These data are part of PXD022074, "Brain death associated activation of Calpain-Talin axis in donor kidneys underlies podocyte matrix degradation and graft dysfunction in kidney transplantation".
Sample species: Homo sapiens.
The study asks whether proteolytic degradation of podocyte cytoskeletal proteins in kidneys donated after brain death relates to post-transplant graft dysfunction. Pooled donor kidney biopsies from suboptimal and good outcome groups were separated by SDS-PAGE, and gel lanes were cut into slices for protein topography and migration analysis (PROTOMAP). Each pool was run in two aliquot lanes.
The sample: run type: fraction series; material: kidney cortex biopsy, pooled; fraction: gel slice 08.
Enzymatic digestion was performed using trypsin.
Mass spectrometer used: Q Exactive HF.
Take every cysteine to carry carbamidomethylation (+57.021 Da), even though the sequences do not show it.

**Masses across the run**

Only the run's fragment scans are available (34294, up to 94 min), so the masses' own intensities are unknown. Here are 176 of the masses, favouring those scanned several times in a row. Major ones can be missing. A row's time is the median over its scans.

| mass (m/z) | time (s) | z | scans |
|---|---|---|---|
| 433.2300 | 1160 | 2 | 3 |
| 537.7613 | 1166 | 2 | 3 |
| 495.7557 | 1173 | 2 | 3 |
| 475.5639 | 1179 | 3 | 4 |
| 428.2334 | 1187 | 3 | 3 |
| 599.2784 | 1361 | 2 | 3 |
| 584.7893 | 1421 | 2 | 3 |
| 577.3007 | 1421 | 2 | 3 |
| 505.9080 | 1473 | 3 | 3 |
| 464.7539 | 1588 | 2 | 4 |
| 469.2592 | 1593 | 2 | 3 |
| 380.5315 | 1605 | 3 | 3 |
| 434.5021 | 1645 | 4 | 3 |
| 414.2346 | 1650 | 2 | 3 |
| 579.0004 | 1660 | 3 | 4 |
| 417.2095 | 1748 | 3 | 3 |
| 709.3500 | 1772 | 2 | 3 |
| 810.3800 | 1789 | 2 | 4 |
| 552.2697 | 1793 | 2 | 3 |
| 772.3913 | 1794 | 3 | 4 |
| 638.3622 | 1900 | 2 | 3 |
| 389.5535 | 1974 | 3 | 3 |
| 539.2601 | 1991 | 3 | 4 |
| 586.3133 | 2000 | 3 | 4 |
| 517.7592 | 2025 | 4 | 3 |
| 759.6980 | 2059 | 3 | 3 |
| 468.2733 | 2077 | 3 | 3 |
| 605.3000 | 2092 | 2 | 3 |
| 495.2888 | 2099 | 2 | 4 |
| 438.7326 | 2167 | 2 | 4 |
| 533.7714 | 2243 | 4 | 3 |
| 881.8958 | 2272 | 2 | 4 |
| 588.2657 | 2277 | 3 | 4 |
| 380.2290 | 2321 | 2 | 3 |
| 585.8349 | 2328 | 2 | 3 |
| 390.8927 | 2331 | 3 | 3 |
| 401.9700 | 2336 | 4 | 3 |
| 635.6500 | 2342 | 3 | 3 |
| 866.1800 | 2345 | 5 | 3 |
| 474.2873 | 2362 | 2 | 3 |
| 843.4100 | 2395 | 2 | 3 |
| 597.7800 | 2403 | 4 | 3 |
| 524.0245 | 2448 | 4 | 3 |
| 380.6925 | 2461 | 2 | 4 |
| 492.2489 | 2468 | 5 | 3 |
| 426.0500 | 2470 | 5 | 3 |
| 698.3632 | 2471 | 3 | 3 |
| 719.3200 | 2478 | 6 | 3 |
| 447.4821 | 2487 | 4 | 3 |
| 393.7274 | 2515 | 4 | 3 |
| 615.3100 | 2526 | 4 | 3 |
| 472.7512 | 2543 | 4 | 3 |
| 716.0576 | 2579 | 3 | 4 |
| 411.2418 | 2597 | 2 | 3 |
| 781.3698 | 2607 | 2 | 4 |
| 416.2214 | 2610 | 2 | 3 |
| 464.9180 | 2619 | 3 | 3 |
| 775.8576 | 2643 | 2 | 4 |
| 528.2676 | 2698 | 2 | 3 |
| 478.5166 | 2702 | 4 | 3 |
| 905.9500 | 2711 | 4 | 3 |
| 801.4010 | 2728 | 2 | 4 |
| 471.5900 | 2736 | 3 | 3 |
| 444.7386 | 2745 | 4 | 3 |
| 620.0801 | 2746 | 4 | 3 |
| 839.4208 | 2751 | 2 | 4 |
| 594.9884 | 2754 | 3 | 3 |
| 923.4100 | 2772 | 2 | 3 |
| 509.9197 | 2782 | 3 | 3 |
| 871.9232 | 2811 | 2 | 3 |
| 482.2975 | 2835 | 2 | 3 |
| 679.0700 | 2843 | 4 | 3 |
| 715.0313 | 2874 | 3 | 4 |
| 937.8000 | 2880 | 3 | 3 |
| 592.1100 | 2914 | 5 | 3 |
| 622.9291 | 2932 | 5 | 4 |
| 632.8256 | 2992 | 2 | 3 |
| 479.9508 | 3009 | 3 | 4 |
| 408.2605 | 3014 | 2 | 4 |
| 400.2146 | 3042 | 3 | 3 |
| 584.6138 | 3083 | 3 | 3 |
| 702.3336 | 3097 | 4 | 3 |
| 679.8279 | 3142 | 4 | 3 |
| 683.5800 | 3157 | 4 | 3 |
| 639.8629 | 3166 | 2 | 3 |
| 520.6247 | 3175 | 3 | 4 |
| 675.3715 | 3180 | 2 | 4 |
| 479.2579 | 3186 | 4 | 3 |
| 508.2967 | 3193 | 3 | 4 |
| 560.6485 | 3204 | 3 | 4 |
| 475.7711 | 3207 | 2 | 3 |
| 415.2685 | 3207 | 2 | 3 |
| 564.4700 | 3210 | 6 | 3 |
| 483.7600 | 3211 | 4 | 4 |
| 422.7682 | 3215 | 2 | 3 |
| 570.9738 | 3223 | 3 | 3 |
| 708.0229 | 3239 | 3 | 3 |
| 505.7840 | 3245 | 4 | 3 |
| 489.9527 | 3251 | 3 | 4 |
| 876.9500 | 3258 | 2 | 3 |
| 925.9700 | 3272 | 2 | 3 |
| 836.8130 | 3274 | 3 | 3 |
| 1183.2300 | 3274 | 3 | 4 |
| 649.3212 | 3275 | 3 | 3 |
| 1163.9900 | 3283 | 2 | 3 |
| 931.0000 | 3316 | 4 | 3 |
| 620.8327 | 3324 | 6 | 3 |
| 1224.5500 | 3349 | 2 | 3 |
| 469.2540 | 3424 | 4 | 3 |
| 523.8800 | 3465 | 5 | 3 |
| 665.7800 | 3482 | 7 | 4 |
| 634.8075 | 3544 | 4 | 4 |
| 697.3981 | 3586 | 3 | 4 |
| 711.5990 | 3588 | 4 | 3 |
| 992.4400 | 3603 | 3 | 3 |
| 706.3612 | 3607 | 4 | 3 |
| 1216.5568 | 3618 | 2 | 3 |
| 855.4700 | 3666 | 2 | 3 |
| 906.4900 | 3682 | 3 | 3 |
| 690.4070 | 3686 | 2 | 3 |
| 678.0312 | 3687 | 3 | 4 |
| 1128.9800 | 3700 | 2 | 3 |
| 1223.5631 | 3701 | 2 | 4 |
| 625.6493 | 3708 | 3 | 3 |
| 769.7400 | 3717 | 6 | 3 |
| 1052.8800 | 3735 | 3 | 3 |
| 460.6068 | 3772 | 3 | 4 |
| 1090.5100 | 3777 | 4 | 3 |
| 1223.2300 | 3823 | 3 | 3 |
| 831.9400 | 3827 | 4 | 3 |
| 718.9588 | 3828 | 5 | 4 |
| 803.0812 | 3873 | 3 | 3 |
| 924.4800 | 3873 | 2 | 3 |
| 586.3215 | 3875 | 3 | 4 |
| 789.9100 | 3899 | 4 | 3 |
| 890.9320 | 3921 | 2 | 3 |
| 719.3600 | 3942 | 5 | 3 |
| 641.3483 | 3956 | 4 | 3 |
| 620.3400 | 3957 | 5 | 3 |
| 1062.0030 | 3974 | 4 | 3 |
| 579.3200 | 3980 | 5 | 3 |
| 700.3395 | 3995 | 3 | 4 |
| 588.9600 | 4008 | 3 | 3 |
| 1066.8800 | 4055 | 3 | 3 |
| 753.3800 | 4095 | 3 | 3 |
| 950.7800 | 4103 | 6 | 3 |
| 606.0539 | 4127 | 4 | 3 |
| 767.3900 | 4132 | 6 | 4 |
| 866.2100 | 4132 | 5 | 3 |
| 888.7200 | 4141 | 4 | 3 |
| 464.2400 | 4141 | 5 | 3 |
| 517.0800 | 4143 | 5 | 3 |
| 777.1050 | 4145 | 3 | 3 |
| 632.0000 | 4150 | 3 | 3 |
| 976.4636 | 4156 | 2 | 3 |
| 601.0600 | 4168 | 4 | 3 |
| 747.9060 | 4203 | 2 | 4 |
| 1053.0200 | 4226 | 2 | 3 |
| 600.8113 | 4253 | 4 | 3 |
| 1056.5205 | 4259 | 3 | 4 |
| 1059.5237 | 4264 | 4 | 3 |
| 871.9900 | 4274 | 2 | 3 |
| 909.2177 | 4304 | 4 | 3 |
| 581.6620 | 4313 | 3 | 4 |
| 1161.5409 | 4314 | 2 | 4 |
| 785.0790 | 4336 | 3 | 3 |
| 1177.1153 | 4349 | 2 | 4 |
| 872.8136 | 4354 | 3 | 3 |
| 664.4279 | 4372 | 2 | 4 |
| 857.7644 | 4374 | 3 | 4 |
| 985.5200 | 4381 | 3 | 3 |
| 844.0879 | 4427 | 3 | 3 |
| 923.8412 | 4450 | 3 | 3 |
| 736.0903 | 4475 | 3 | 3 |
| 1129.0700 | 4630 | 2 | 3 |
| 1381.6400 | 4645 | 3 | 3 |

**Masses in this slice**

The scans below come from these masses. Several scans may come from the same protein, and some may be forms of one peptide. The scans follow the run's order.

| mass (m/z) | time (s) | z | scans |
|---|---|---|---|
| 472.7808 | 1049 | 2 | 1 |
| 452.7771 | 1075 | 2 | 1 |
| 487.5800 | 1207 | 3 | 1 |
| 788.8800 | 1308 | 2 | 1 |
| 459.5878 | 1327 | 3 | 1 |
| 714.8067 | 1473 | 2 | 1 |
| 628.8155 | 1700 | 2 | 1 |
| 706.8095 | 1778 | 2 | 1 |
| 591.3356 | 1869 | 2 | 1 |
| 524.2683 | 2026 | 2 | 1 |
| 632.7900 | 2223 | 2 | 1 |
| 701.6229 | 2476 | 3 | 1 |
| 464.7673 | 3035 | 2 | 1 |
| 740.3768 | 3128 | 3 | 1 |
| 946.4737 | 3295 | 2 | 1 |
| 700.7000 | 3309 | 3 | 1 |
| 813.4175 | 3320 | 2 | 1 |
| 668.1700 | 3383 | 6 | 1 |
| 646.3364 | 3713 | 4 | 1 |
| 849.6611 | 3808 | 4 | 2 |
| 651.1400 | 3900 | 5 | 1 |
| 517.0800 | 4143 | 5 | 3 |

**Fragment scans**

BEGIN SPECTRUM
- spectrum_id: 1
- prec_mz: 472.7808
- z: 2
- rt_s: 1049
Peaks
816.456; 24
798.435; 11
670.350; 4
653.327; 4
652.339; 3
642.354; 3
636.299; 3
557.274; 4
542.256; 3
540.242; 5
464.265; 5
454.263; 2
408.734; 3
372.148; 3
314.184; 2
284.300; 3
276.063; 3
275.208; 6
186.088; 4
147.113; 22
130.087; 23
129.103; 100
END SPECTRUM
Fragment ions: 147.113 [y_1 +K], 275.208 [y_2 +K], 816.456 [y_7], 408.734 [y_7²⁺], 314.184 [b_3 +KGQ], 557.274 [b_5 +EN], 670.350 [b_6 +L], 798.435 [b_7 +K], 129.103 [y_1-H2O], 130.087 [y_1-NH3], 540.242 [b_5-NH3], 652.339 [b_6-H2O], 653.327 [b_6-NH3], 642.354 [a_6], 464.265 [p-NH3²⁺], 186.088 [internal GQ]
What it could be:
  KGQENLKK 0.99

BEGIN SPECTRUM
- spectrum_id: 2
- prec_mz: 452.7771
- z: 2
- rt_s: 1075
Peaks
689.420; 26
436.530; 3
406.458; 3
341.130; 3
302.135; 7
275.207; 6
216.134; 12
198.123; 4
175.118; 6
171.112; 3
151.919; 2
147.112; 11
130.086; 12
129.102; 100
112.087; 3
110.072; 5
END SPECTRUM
Fragment ions: 147.112 [y_1 +K], 689.420 [y_6], 216.134 [b_2 +KS], 129.102 [y_1-H2O], 130.086 [y_1-NH3], 198.123 [b_2-H2O]
What it could be:
  KSSEVKVK 0.45
  SKTEALKK 0.30
More than one peptide fits the precursor and some of the fragments.

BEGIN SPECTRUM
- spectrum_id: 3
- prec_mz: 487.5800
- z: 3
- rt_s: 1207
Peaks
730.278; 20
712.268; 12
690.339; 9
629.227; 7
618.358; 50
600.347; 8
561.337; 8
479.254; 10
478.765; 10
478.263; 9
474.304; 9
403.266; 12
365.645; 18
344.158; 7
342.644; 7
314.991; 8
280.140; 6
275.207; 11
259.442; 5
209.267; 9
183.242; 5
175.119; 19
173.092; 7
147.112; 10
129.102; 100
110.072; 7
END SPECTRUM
Fragment ions: 147.112 [y_1 +K], 275.207 [y_2 +K], 403.266 [y_4 +GA], 474.304 [y_5 +A], 561.337 [y_6 +S], 618.358 [y_7 +G], 280.140 [b_3 +AAH], 629.227 [b_6 +SM[+15.9949]D], 730.278 [b_7 +T], 365.645 [b_7²⁺], 129.102 [y_1-H2O], 600.347 [y_7-H2O], 712.268 [b_7-H2O], 110.072 [immonium H]
What it could be:
  AAHSM[+15.9949]DTLGSAGAKK 0.90

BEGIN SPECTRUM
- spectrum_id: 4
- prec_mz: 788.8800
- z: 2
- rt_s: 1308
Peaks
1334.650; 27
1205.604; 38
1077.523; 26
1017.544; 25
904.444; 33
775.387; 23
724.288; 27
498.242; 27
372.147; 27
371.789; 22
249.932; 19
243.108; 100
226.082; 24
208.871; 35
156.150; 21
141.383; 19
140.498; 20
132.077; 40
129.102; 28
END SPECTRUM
Fragment ions: 904.444 [y_7], 1017.544 [y_8 +L], 1205.604 [y_10 +ST], 1334.650 [y_11 +E], 243.108 [b_2 +NQ], 372.147 [b_3 +E], 129.102 [y_1-H2O], 226.082 [b_2-NH3]
What it could be:
  NQESTLEENRQTK 0.90

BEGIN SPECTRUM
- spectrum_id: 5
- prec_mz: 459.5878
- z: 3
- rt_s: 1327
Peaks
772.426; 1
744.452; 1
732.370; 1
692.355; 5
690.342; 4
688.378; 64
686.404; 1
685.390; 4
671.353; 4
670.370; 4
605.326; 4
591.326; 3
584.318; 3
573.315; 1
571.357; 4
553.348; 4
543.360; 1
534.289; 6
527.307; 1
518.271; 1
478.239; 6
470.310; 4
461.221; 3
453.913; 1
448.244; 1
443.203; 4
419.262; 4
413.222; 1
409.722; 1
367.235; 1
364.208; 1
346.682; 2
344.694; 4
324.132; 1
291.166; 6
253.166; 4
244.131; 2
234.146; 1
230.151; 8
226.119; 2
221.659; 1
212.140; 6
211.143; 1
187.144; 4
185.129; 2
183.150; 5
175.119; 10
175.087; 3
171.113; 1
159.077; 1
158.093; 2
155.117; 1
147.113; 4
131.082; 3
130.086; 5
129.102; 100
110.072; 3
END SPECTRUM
Fragment ions: 147.113 [y_1 +K], 234.146 [y_2 +S], 291.166 [y_3 +G], 419.262 [y_4 +K], 534.289 [y_5 +D], 605.326 [y_6 +A], 692.355 [y_7 +S], 346.682 [y_7²⁺], 470.310 [b_4], 571.357 [b_5 +T], 685.390 [b_6 +N], 772.426 [b_7 +S], 129.102 [y_1-H2O], 130.086 [y_1-NH3], 253.166 [b_2-NH3], 553.348 [b_5-H2O], 543.360 [a_5], 453.913 [p-NH3³⁺]
What it could be:
  IRLSTNSADKGSK 0.99

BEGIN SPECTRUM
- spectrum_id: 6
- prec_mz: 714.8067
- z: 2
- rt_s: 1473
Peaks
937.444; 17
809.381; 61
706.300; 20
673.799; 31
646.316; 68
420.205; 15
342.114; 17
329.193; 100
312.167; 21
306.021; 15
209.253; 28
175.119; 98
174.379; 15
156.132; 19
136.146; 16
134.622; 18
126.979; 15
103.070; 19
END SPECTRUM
Fragment ions: 175.119 [y_1 +R], 329.193 [y_3 +PG], 646.316 [y_6 +STE], 809.381 [y_7 +Y], 937.444 [y_8 +Q], 312.167 [y_3-NH3], 706.300 [p-NH3²⁺]
What it could be:
  QTM[+15.9949]DQYSTEPGR 0.90

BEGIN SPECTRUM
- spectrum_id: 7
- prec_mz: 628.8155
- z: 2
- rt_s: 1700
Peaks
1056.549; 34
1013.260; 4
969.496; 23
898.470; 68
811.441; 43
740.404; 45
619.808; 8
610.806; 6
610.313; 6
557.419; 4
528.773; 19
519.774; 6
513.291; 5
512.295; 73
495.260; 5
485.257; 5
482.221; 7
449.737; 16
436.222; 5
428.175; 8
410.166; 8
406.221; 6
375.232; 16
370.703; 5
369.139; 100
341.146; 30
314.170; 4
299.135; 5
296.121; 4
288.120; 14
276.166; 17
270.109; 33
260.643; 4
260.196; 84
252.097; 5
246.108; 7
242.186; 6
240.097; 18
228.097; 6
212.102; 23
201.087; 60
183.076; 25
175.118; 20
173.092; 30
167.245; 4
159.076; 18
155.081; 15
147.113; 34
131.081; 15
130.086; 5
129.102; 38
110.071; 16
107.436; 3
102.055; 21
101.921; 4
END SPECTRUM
Fragment ions: 175.118 [y_1 +R], 276.166 [y_2 +T], 375.232 [y_3 +V], 512.295 [y_4 +H], 740.404 [y_6 +LD], 370.703 [y_6²⁺], 811.441 [y_7 +A], 406.221 [y_7²⁺], 898.470 [y_8 +S], 449.737 [y_8²⁺], 969.496 [y_9 +A], 485.257 [y_9²⁺], 1056.549 [y_10 +S], 528.773 [y_10²⁺], 201.087 [b_2 +EA], 288.120 [b_3 +S], 495.260 [y_4-NH3], 519.774 [y_10-H2O²⁺], 183.076 [b_2-H2O], 270.109 [b_3-H2O], 341.146 [b_4-H2O], 428.175 [b_5-H2O], 482.221 [b_10-H2O²⁺], 102.055 [a_1], 173.092 [a_2], 619.808 [p-H2O²⁺], 131.081 [internal AS-CO], 159.076 [internal AS], 228.097 [internal SAS-H2O], 246.108 [internal SAS], 110.071 [immonium H]
What it could be:
  EASASALDHVTR 0.99

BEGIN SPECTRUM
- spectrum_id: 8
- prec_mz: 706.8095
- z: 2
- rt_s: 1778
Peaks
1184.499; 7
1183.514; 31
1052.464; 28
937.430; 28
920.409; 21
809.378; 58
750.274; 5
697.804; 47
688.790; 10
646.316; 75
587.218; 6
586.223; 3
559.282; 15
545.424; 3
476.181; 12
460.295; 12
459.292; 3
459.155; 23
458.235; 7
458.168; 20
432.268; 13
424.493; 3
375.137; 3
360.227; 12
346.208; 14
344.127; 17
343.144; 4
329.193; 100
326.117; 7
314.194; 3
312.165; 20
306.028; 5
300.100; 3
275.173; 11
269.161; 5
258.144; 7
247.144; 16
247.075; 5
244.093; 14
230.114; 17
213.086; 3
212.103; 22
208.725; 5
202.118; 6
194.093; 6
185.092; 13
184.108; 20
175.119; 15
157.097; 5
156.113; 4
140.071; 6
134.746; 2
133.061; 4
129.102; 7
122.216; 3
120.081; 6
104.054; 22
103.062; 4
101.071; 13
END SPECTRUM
Against scan 6, this peptide measures about 15.99 Da lighter. Shared peaks include that scan's y_1, y_3, y_6, y_7 and y_8.
Fragment ions: 175.119 [y_1 +R], 329.193 [y_3 +PG], 458.235 [y_4 +E], 559.282 [y_5 +T], 646.316 [y_6 +S], 809.378 [y_7 +Y], 937.430 [y_8 +Q], 1052.464 [y_9 +D], 1183.514 [y_10 +M], 230.114 [b_2 +QT], 476.181 [b_4 +MD], 312.165 [y_3-NH3], 920.409 [y_8-NH3], 212.103 [b_2-H2O], 213.086 [b_2-NH3], 343.144 [b_3-H2O], 344.127 [b_3-NH3], 458.168 [b_4-H2O], 459.155 [b_4-NH3], 586.223 [b_5-H2O], 587.218 [b_5-NH3], 750.274 [b_6-NH3], 101.071 [a_1], 202.118 [a_2], 697.804 [p-H2O²⁺], 244.093 [internal DQ], 247.075 [internal MD], 104.054 [immonium M]
What it could be:
  QTMDQYSTEPGR 0.99

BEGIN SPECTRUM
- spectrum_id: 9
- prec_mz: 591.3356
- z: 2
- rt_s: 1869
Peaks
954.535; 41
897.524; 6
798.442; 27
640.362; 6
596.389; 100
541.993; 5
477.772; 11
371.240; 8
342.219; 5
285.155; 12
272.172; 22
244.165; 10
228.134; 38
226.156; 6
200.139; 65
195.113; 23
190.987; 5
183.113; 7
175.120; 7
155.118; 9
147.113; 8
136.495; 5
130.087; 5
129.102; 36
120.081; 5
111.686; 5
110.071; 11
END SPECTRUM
Fragment ions: 175.120 [y_1 +R], 272.172 [y_2 +P], 371.240 [y_3 +V], 596.389 [y_5 +PK], 798.442 [y_7 +SD], 897.524 [y_8 +V], 954.535 [y_9 +G], 477.772 [y_9²⁺], 228.134 [b_2 +NL], 285.155 [b_3 +G], 200.139 [a_2], 226.156 [internal PK]
What it could be:
  NLGVSDPKVPR 0.99

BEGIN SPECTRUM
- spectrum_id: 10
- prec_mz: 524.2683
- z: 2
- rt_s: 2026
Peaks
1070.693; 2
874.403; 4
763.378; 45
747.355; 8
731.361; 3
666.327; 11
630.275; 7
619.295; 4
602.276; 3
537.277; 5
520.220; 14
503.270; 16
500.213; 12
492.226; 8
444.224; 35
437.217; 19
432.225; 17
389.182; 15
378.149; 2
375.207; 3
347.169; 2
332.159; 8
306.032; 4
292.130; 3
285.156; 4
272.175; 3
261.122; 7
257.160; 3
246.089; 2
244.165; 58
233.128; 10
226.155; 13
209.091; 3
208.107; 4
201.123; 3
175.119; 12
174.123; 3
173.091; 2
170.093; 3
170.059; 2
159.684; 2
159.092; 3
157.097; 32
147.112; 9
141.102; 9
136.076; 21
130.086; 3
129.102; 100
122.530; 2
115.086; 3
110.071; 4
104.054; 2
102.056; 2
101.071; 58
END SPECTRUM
Fragment ions: 147.112 [y_1 +K], 244.165 [y_2 +P], 375.207 [y_3 +M], 432.225 [y_4 +G], 503.270 [y_5 +A], 666.327 [y_6 +Y], 763.378 [y_7 +P], 157.097 [b_2 +GV], 285.156 [b_3 +Q], 130.086 [y_1-NH3], 226.155 [y_2-H2O], 874.403 [y_8-NH3], 129.102 [a_2], 257.160 [a_3], 233.128 [internal PY-CO], 261.122 [internal PY], 292.130 [internal YAG], 332.159 [internal PYA], 389.182 [internal QPY], 520.220 [internal PYAGM], 101.071 [immonium Q], 104.054 [immonium M], 136.076 [immonium Y]
What it could be:
  GVQPYAGMPK 0.99

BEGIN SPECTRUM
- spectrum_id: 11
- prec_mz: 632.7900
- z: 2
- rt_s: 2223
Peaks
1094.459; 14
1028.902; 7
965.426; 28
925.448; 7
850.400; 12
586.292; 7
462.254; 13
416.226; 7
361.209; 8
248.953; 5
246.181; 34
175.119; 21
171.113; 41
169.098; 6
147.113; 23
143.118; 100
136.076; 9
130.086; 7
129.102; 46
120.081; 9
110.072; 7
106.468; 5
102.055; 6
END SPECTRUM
Fragment ions: 147.113 [y_1 +K], 246.181 [y_2 +V], 361.209 [y_3 +D], 462.254 [y_4 +T], 850.400 [y_7 +ECV], 965.426 [y_8 +D], 1094.459 [y_9 +E], 171.113 [b_2 +GL], 129.102 [y_1-H2O], 130.086 [y_1-NH3], 143.118 [a_2], 102.055 [immonium E]
What it could be:
  GLEDECVTDVK 0.99

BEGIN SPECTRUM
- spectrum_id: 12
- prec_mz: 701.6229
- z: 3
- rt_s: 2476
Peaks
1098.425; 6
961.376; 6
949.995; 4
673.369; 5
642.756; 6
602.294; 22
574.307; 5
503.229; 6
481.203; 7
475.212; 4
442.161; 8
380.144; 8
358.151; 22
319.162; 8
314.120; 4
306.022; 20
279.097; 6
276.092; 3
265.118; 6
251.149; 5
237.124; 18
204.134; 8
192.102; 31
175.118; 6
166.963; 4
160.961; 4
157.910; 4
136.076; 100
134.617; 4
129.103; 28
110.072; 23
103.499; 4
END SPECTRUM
Fragment ions: 204.134 [y_2 +GK], 319.162 [y_3 +N[+0.9840]], 961.376 [y_8], 1098.425 [y_9 +H], 642.756 [y_10²⁺ +W], 265.118 [b_2 +YT], 380.144 [b_3 +D], 129.103 [y_1-H2O], 237.124 [a_2], 279.097 [internal DY], 442.161 [internal DYY], 110.072 [immonium H], 136.076 [immonium Y]
What it could be:
  YTDYYIWHDCTHEN[+0.9840]GK 0.90

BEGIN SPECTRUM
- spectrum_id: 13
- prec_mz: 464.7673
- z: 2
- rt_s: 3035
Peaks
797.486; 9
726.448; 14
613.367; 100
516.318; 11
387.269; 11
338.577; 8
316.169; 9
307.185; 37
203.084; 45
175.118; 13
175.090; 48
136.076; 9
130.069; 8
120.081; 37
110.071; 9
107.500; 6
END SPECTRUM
Fragment ions: 175.118 [y_1 +R], 387.269 [y_3 +LV], 516.318 [y_4 +E], 613.367 [y_5 +P], 307.185 [y_5²⁺], 726.448 [y_6 +L], 797.486 [y_7 +A], 203.084 [b_2 +MA], 316.169 [b_3 +L], 175.090 [a_2]
What it could be:
  MALPELVR 0.99

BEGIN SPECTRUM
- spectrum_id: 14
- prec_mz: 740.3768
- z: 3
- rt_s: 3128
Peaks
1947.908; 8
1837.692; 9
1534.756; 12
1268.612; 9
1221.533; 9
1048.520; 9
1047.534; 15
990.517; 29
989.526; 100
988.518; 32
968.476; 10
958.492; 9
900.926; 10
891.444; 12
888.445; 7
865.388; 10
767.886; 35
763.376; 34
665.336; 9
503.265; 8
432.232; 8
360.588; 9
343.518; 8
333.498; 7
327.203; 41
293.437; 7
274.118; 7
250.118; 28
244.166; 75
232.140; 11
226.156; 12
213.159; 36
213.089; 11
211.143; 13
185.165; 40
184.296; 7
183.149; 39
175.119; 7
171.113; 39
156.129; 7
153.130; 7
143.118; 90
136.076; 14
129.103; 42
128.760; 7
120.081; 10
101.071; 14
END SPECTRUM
Relative to scan 10, this peptide measures about 1171.59 Da heavier. Shared peaks include that scan's y_2, y_4, y_5 and y_7.
Fragment ions: 244.166 [y_2 +PK], 432.232 [y_4 +GM], 503.265 [y_5 +A], 763.376 [y_7 +PY], 891.444 [y_8 +Q], 990.517 [y_9 +V], 1047.534 [y_10 +G], 1534.756 [y_14], 767.886 [y_14²⁺], 968.476 [y_18²⁺], 171.113 [b_2 +GI], 129.103 [y_1-H2O], 226.156 [y_2-H2O], 143.118 [a_2], 213.089 [internal PD], 101.071 [immonium Q], 120.081 [immonium F], 136.076 [immonium Y]
What it could be:
  GILGSQEPDFKGVQPYAGMPK 0.99

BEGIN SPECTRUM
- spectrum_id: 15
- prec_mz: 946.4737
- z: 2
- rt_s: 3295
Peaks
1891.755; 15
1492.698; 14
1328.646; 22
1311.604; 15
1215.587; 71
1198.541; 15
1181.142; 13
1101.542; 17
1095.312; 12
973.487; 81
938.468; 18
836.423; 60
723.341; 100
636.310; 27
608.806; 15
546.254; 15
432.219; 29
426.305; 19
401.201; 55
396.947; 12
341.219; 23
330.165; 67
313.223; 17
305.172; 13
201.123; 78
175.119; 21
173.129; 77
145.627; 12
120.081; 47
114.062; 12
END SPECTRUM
Fragment ions: 175.119 [y_1 +R], 432.219 [y_4 +GAE], 636.310 [y_6 +GF], 723.341 [y_7 +S], 836.423 [y_8 +L], 973.487 [y_9 +H], 1101.542 [y_10 +Q], 1215.587 [y_11 +N], 201.123 [b_2 +SL], 330.165 [b_3 +E], 401.201 [b_4 +A], 546.254 [b_5-H2O], 173.129 [a_2], 120.081 [immonium F]
What it could be:
  SLEAYLNQHLSGFGAER 0.99

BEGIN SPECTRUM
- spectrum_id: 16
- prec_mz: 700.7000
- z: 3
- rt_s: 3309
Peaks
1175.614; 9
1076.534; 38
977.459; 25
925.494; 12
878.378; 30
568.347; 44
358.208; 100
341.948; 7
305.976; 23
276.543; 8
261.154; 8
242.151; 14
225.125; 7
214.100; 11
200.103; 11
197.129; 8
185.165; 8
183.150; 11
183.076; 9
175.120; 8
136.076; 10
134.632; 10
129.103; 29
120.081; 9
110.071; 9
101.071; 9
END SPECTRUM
Fragment ions: 261.154 [y_3 +GGK], 358.208 [y_4 +P], 568.347 [y_6 +PL], 925.494 [y_9 +LED], 878.378 [b_8], 977.459 [b_9 +V], 1076.534 [b_10 +V], 1175.614 [b_11 +V], 129.103 [y_1-H2O], 136.076 [immonium Y]
What it could be:
  KYADGEVDVVVLEDPLPGGK 0.90

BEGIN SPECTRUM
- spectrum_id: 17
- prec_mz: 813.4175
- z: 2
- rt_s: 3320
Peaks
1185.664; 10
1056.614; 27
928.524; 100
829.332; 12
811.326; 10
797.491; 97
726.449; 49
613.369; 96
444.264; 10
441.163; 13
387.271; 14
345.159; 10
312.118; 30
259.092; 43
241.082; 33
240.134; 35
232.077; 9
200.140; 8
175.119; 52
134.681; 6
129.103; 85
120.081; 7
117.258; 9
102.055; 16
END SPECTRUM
Relative to scan 13, the neutral mass is about 697.30 Da heavier. Recurring here: scan 13's y_1, y_3, y_5, y_6 and y_7.
Fragment ions: 175.119 [y_1 +R], 387.271 [y_3 +LV], 613.369 [y_5 +PE], 726.449 [y_6 +L], 797.491 [y_7 +A], 928.524 [y_8 +M], 1056.614 [y_9 +K], 1185.664 [y_10 +E], 312.118 [b_3 +[-17.0265]-QAE], 441.163 [b_4 +E], 829.332 [b_7 +EKM], 811.326 [b_7-H2O], 241.082 [internal EE-H2O], 259.092 [internal EE], 444.264 [internal KMAL], 102.055 [immonium E]
What it could be:
  [-17.0265]-QAEEEKMALPELVR 0.99

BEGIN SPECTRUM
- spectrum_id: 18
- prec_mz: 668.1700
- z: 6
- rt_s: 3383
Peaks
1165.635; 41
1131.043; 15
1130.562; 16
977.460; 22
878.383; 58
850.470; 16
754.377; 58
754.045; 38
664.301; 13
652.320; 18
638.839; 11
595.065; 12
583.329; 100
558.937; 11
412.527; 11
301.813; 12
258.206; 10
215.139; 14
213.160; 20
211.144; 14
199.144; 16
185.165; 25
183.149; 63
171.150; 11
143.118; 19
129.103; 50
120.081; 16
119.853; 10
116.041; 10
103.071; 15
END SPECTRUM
Fragment ions: 583.329 [y_10²⁺], 1130.562 [y_21²⁺], 754.045 [y_21³⁺], 664.301 [b_6], 878.383 [b_8 +VD], 977.460 [b_9 +V], 638.839 [y_11-H2O²⁺], 754.377 [y_13-NH3²⁺], 171.150 [internal VV-CO], 183.149 [internal PL-CO], 185.165 [internal VL-CO], 199.144 [internal VV], 211.144 [internal PL], 213.160 [internal VL], 120.081 [immonium F]
What it could be:
  KYADGEVDVVVLEDPLPGGKGHDSTEEPPLFSSHKPR with an M+2 precursor 0.60

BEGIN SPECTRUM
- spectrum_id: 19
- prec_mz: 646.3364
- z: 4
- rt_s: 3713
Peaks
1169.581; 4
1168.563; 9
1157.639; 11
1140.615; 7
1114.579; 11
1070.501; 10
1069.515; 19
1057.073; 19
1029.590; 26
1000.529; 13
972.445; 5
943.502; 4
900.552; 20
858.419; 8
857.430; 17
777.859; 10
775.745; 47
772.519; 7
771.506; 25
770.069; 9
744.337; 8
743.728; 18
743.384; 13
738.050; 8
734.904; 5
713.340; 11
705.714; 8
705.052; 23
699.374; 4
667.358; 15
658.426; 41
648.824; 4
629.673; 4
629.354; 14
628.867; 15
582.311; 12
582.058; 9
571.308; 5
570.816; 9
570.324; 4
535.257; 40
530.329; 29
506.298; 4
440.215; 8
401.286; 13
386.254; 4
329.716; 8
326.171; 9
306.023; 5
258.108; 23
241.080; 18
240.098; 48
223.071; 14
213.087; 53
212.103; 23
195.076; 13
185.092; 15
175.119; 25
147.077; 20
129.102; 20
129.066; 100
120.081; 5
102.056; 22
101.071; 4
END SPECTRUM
Fragment ions: 175.119 [y_1 +R], 401.286 [y_3 +IL], 530.329 [y_4 +E], 658.426 [y_5 +K], 329.716 [y_5²⁺], 771.506 [y_6 +I], 386.254 [y_6²⁺], 900.552 [y_7 +E], 1029.590 [y_8 +E], 1157.639 [y_9 +Q], 628.867 [y_10²⁺ +V], 734.904 [y_12²⁺ +PD], 943.502 [y_15²⁺ +FRN], 1000.529 [y_16²⁺ +N], 667.358 [y_16³⁺], 1057.073 [y_17²⁺ +L], 705.052 [y_17³⁺], 1114.579 [y_18²⁺ +D], 743.384 [y_18³⁺], 775.745 [y_19³⁺ +P], 582.058 [y_19⁴⁺], 258.108 [b_2 +EQ], 713.340 [b_12²⁺], 506.298 [y_8-H2O²⁺], 1140.615 [y_9-NH3], 570.324 [y_9-H2O²⁺], 570.816 [y_9-NH3²⁺], 240.098 [b_2-H2O], 241.080 [b_2-NH3], 102.056 [a_1], 185.092 [internal PD-CO], 212.103 [internal NP], 213.087 [internal PD], 326.171 [internal PDL], 440.215 [internal PDLN], 101.071 [immonium Q], 120.081 [immonium F], 582.311 [y_19⁴⁺ isotope]
What it could be:
  EQPDLNFRNPDVQEEIKEILR 0.99

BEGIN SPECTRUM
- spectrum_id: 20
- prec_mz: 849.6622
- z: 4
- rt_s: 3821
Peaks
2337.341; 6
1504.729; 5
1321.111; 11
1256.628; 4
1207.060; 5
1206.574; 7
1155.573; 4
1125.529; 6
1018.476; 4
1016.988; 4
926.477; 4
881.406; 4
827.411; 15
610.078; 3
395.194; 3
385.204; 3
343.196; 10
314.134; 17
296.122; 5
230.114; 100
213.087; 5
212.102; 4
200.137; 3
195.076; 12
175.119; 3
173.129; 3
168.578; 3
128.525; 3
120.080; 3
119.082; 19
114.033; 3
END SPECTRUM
Fragment ions: 175.119 [y_1 +R], 827.411 [y_7], 926.477 [y_8 +V], 1155.573 [y_10 +TQ], 1256.628 [y_11 +T], 1504.729 [y_13 +FT], 1016.988 [y_17²⁺], 1206.574 [y_20²⁺ +YSE], 1321.111 [y_22²⁺ +TQ], 1018.476 [y_26³⁺], 230.114 [b_2 +TQ], 343.196 [b_3 +I], 212.102 [b_2-H2O], 213.087 [b_2-NH3], 296.122 [internal PDT-H2O], 314.134 [internal PDT], 120.080 [immonium F]
What it could be:
  TQIPDTVTQYSELYHDFTTTQVGMHDIVR 0.90

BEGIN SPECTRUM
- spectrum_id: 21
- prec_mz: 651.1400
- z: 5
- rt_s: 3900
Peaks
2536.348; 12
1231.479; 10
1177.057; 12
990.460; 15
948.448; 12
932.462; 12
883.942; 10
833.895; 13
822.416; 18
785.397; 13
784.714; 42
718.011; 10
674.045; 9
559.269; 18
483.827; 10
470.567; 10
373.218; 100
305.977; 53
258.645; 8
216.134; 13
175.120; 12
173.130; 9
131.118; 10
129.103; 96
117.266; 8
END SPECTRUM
Fragment ions: no assignments
What it could be: unidentified

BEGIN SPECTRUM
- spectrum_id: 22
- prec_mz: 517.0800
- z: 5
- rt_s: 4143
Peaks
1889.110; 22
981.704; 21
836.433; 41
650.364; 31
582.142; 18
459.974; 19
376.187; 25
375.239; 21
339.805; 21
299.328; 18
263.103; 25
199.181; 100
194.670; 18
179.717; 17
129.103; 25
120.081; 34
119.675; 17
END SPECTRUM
Fragment ions: 375.239 [y_3 +LSR], 650.364 [y_5 +FQ], 836.433 [y_6 +W], 199.181 [a_2], 263.103 [internal DF], 376.187 [internal IDF], 120.081 [immonium F]
What it could be:
  LIIDFIPNHTSDKHIWFQLSR with an M+1 precursor 0.50
  LIIDFIPN[+0.9840]HTSDKHIWFQLSR 0.10
The 1 Da shift has two readings: isotope or deamidation.

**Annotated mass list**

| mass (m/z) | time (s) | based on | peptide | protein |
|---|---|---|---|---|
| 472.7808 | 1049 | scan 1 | KGQENLKK | STRN (or a close relative) |
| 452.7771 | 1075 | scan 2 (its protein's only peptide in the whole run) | KSSEVKVK (only a guess) | AUTS2, if the peptide is right (rests on one peptide) |
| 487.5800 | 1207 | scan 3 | AAHSM[+15.9949]DTLGSAGAKK | ACAD11 |
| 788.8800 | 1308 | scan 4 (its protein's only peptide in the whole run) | NQESTLEENRQTK | GPRIN3 (rests on one peptide) |
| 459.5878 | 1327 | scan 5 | IRLSTNSADKGSK | SLC3A1 |
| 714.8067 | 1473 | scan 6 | QTM[+15.9949]DQYSTEPGR | SLC3A1 |
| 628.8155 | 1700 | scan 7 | EASASALDHVTR | EXOC3L2 |
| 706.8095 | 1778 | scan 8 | QTMDQYSTEPGR | SLC3A1 |
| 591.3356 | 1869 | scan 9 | NLGVSDPKVPR | EXOC3L2 |
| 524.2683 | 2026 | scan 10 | GVQPYAGMPK | SLC3A1 |
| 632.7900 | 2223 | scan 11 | GLEDECVTDVK | EXOC3L2 |
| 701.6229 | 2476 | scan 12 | YTDYYIWHDCTHEN[+0.9840]GK | SLC3A1 |
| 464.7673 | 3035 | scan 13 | MALPELVR | USP5 |
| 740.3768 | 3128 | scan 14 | GILGSQEPDFKGVQPYAGMPK | SLC3A1 |
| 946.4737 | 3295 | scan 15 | SLEAYLNQHLSGFGAER | ACAD11 |
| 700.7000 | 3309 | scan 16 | KYADGEVDVVVLEDPLPGGK | AOC1 |
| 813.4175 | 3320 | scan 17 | [-17.0265]-QAEEEKMALPELVR | USP5 |
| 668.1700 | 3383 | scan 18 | KYADGEVDVVVLEDPLPGGKGHDSTEEPPLFSSHKPR with an M+2 precursor (uncertain) | AOC1, if the peptide is right |
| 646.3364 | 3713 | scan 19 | EQPDLNFRNPDVQEEIKEILR | SLC3A1 |
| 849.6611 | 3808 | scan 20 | TQIPDTVTQYSELYHDFTTTQVGMHDIVR | SLC3A1 |
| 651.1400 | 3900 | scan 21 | unknown | - |
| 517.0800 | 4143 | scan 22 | LIIDFIPNHTSDKHIWFQLSR with an M+1 precursor (only a guess) | SLC3A1, if the peptide is right |

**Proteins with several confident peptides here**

- Scans 3 and 15: 2 peptides of Acyl-CoA dehydrogenase family member 11 (ACAD11, Q709F0). These scans cover residues 24-40 and 691-705 of its 780 residues.
- Scans 5, 6, 8, 10, 12, 14, 19 and 20: 7 peptides of Amino acid transporter heavy chain SLC3A1 (SLC3A1, Q07837). These scans cover residues 50-70, 233-248, 281-301, 334-362, 366-377 and 620-632 of its 685 residues. Scan 22 may belong here too.
- Scans 7, 9 and 11: 3 peptides of Exocyst complex component 3-like protein 2 (EXOC3L2, Q2M3D2). These scans cover residues 6-16, 413-423 and 547-558 of its 802 residues.
- Scans 13 and 17: 2 peptides of Ubiquitin carboxyl-terminal hydrolase 5 (USP5, P45974). These scans cover residues 511-524 of its 858 residues.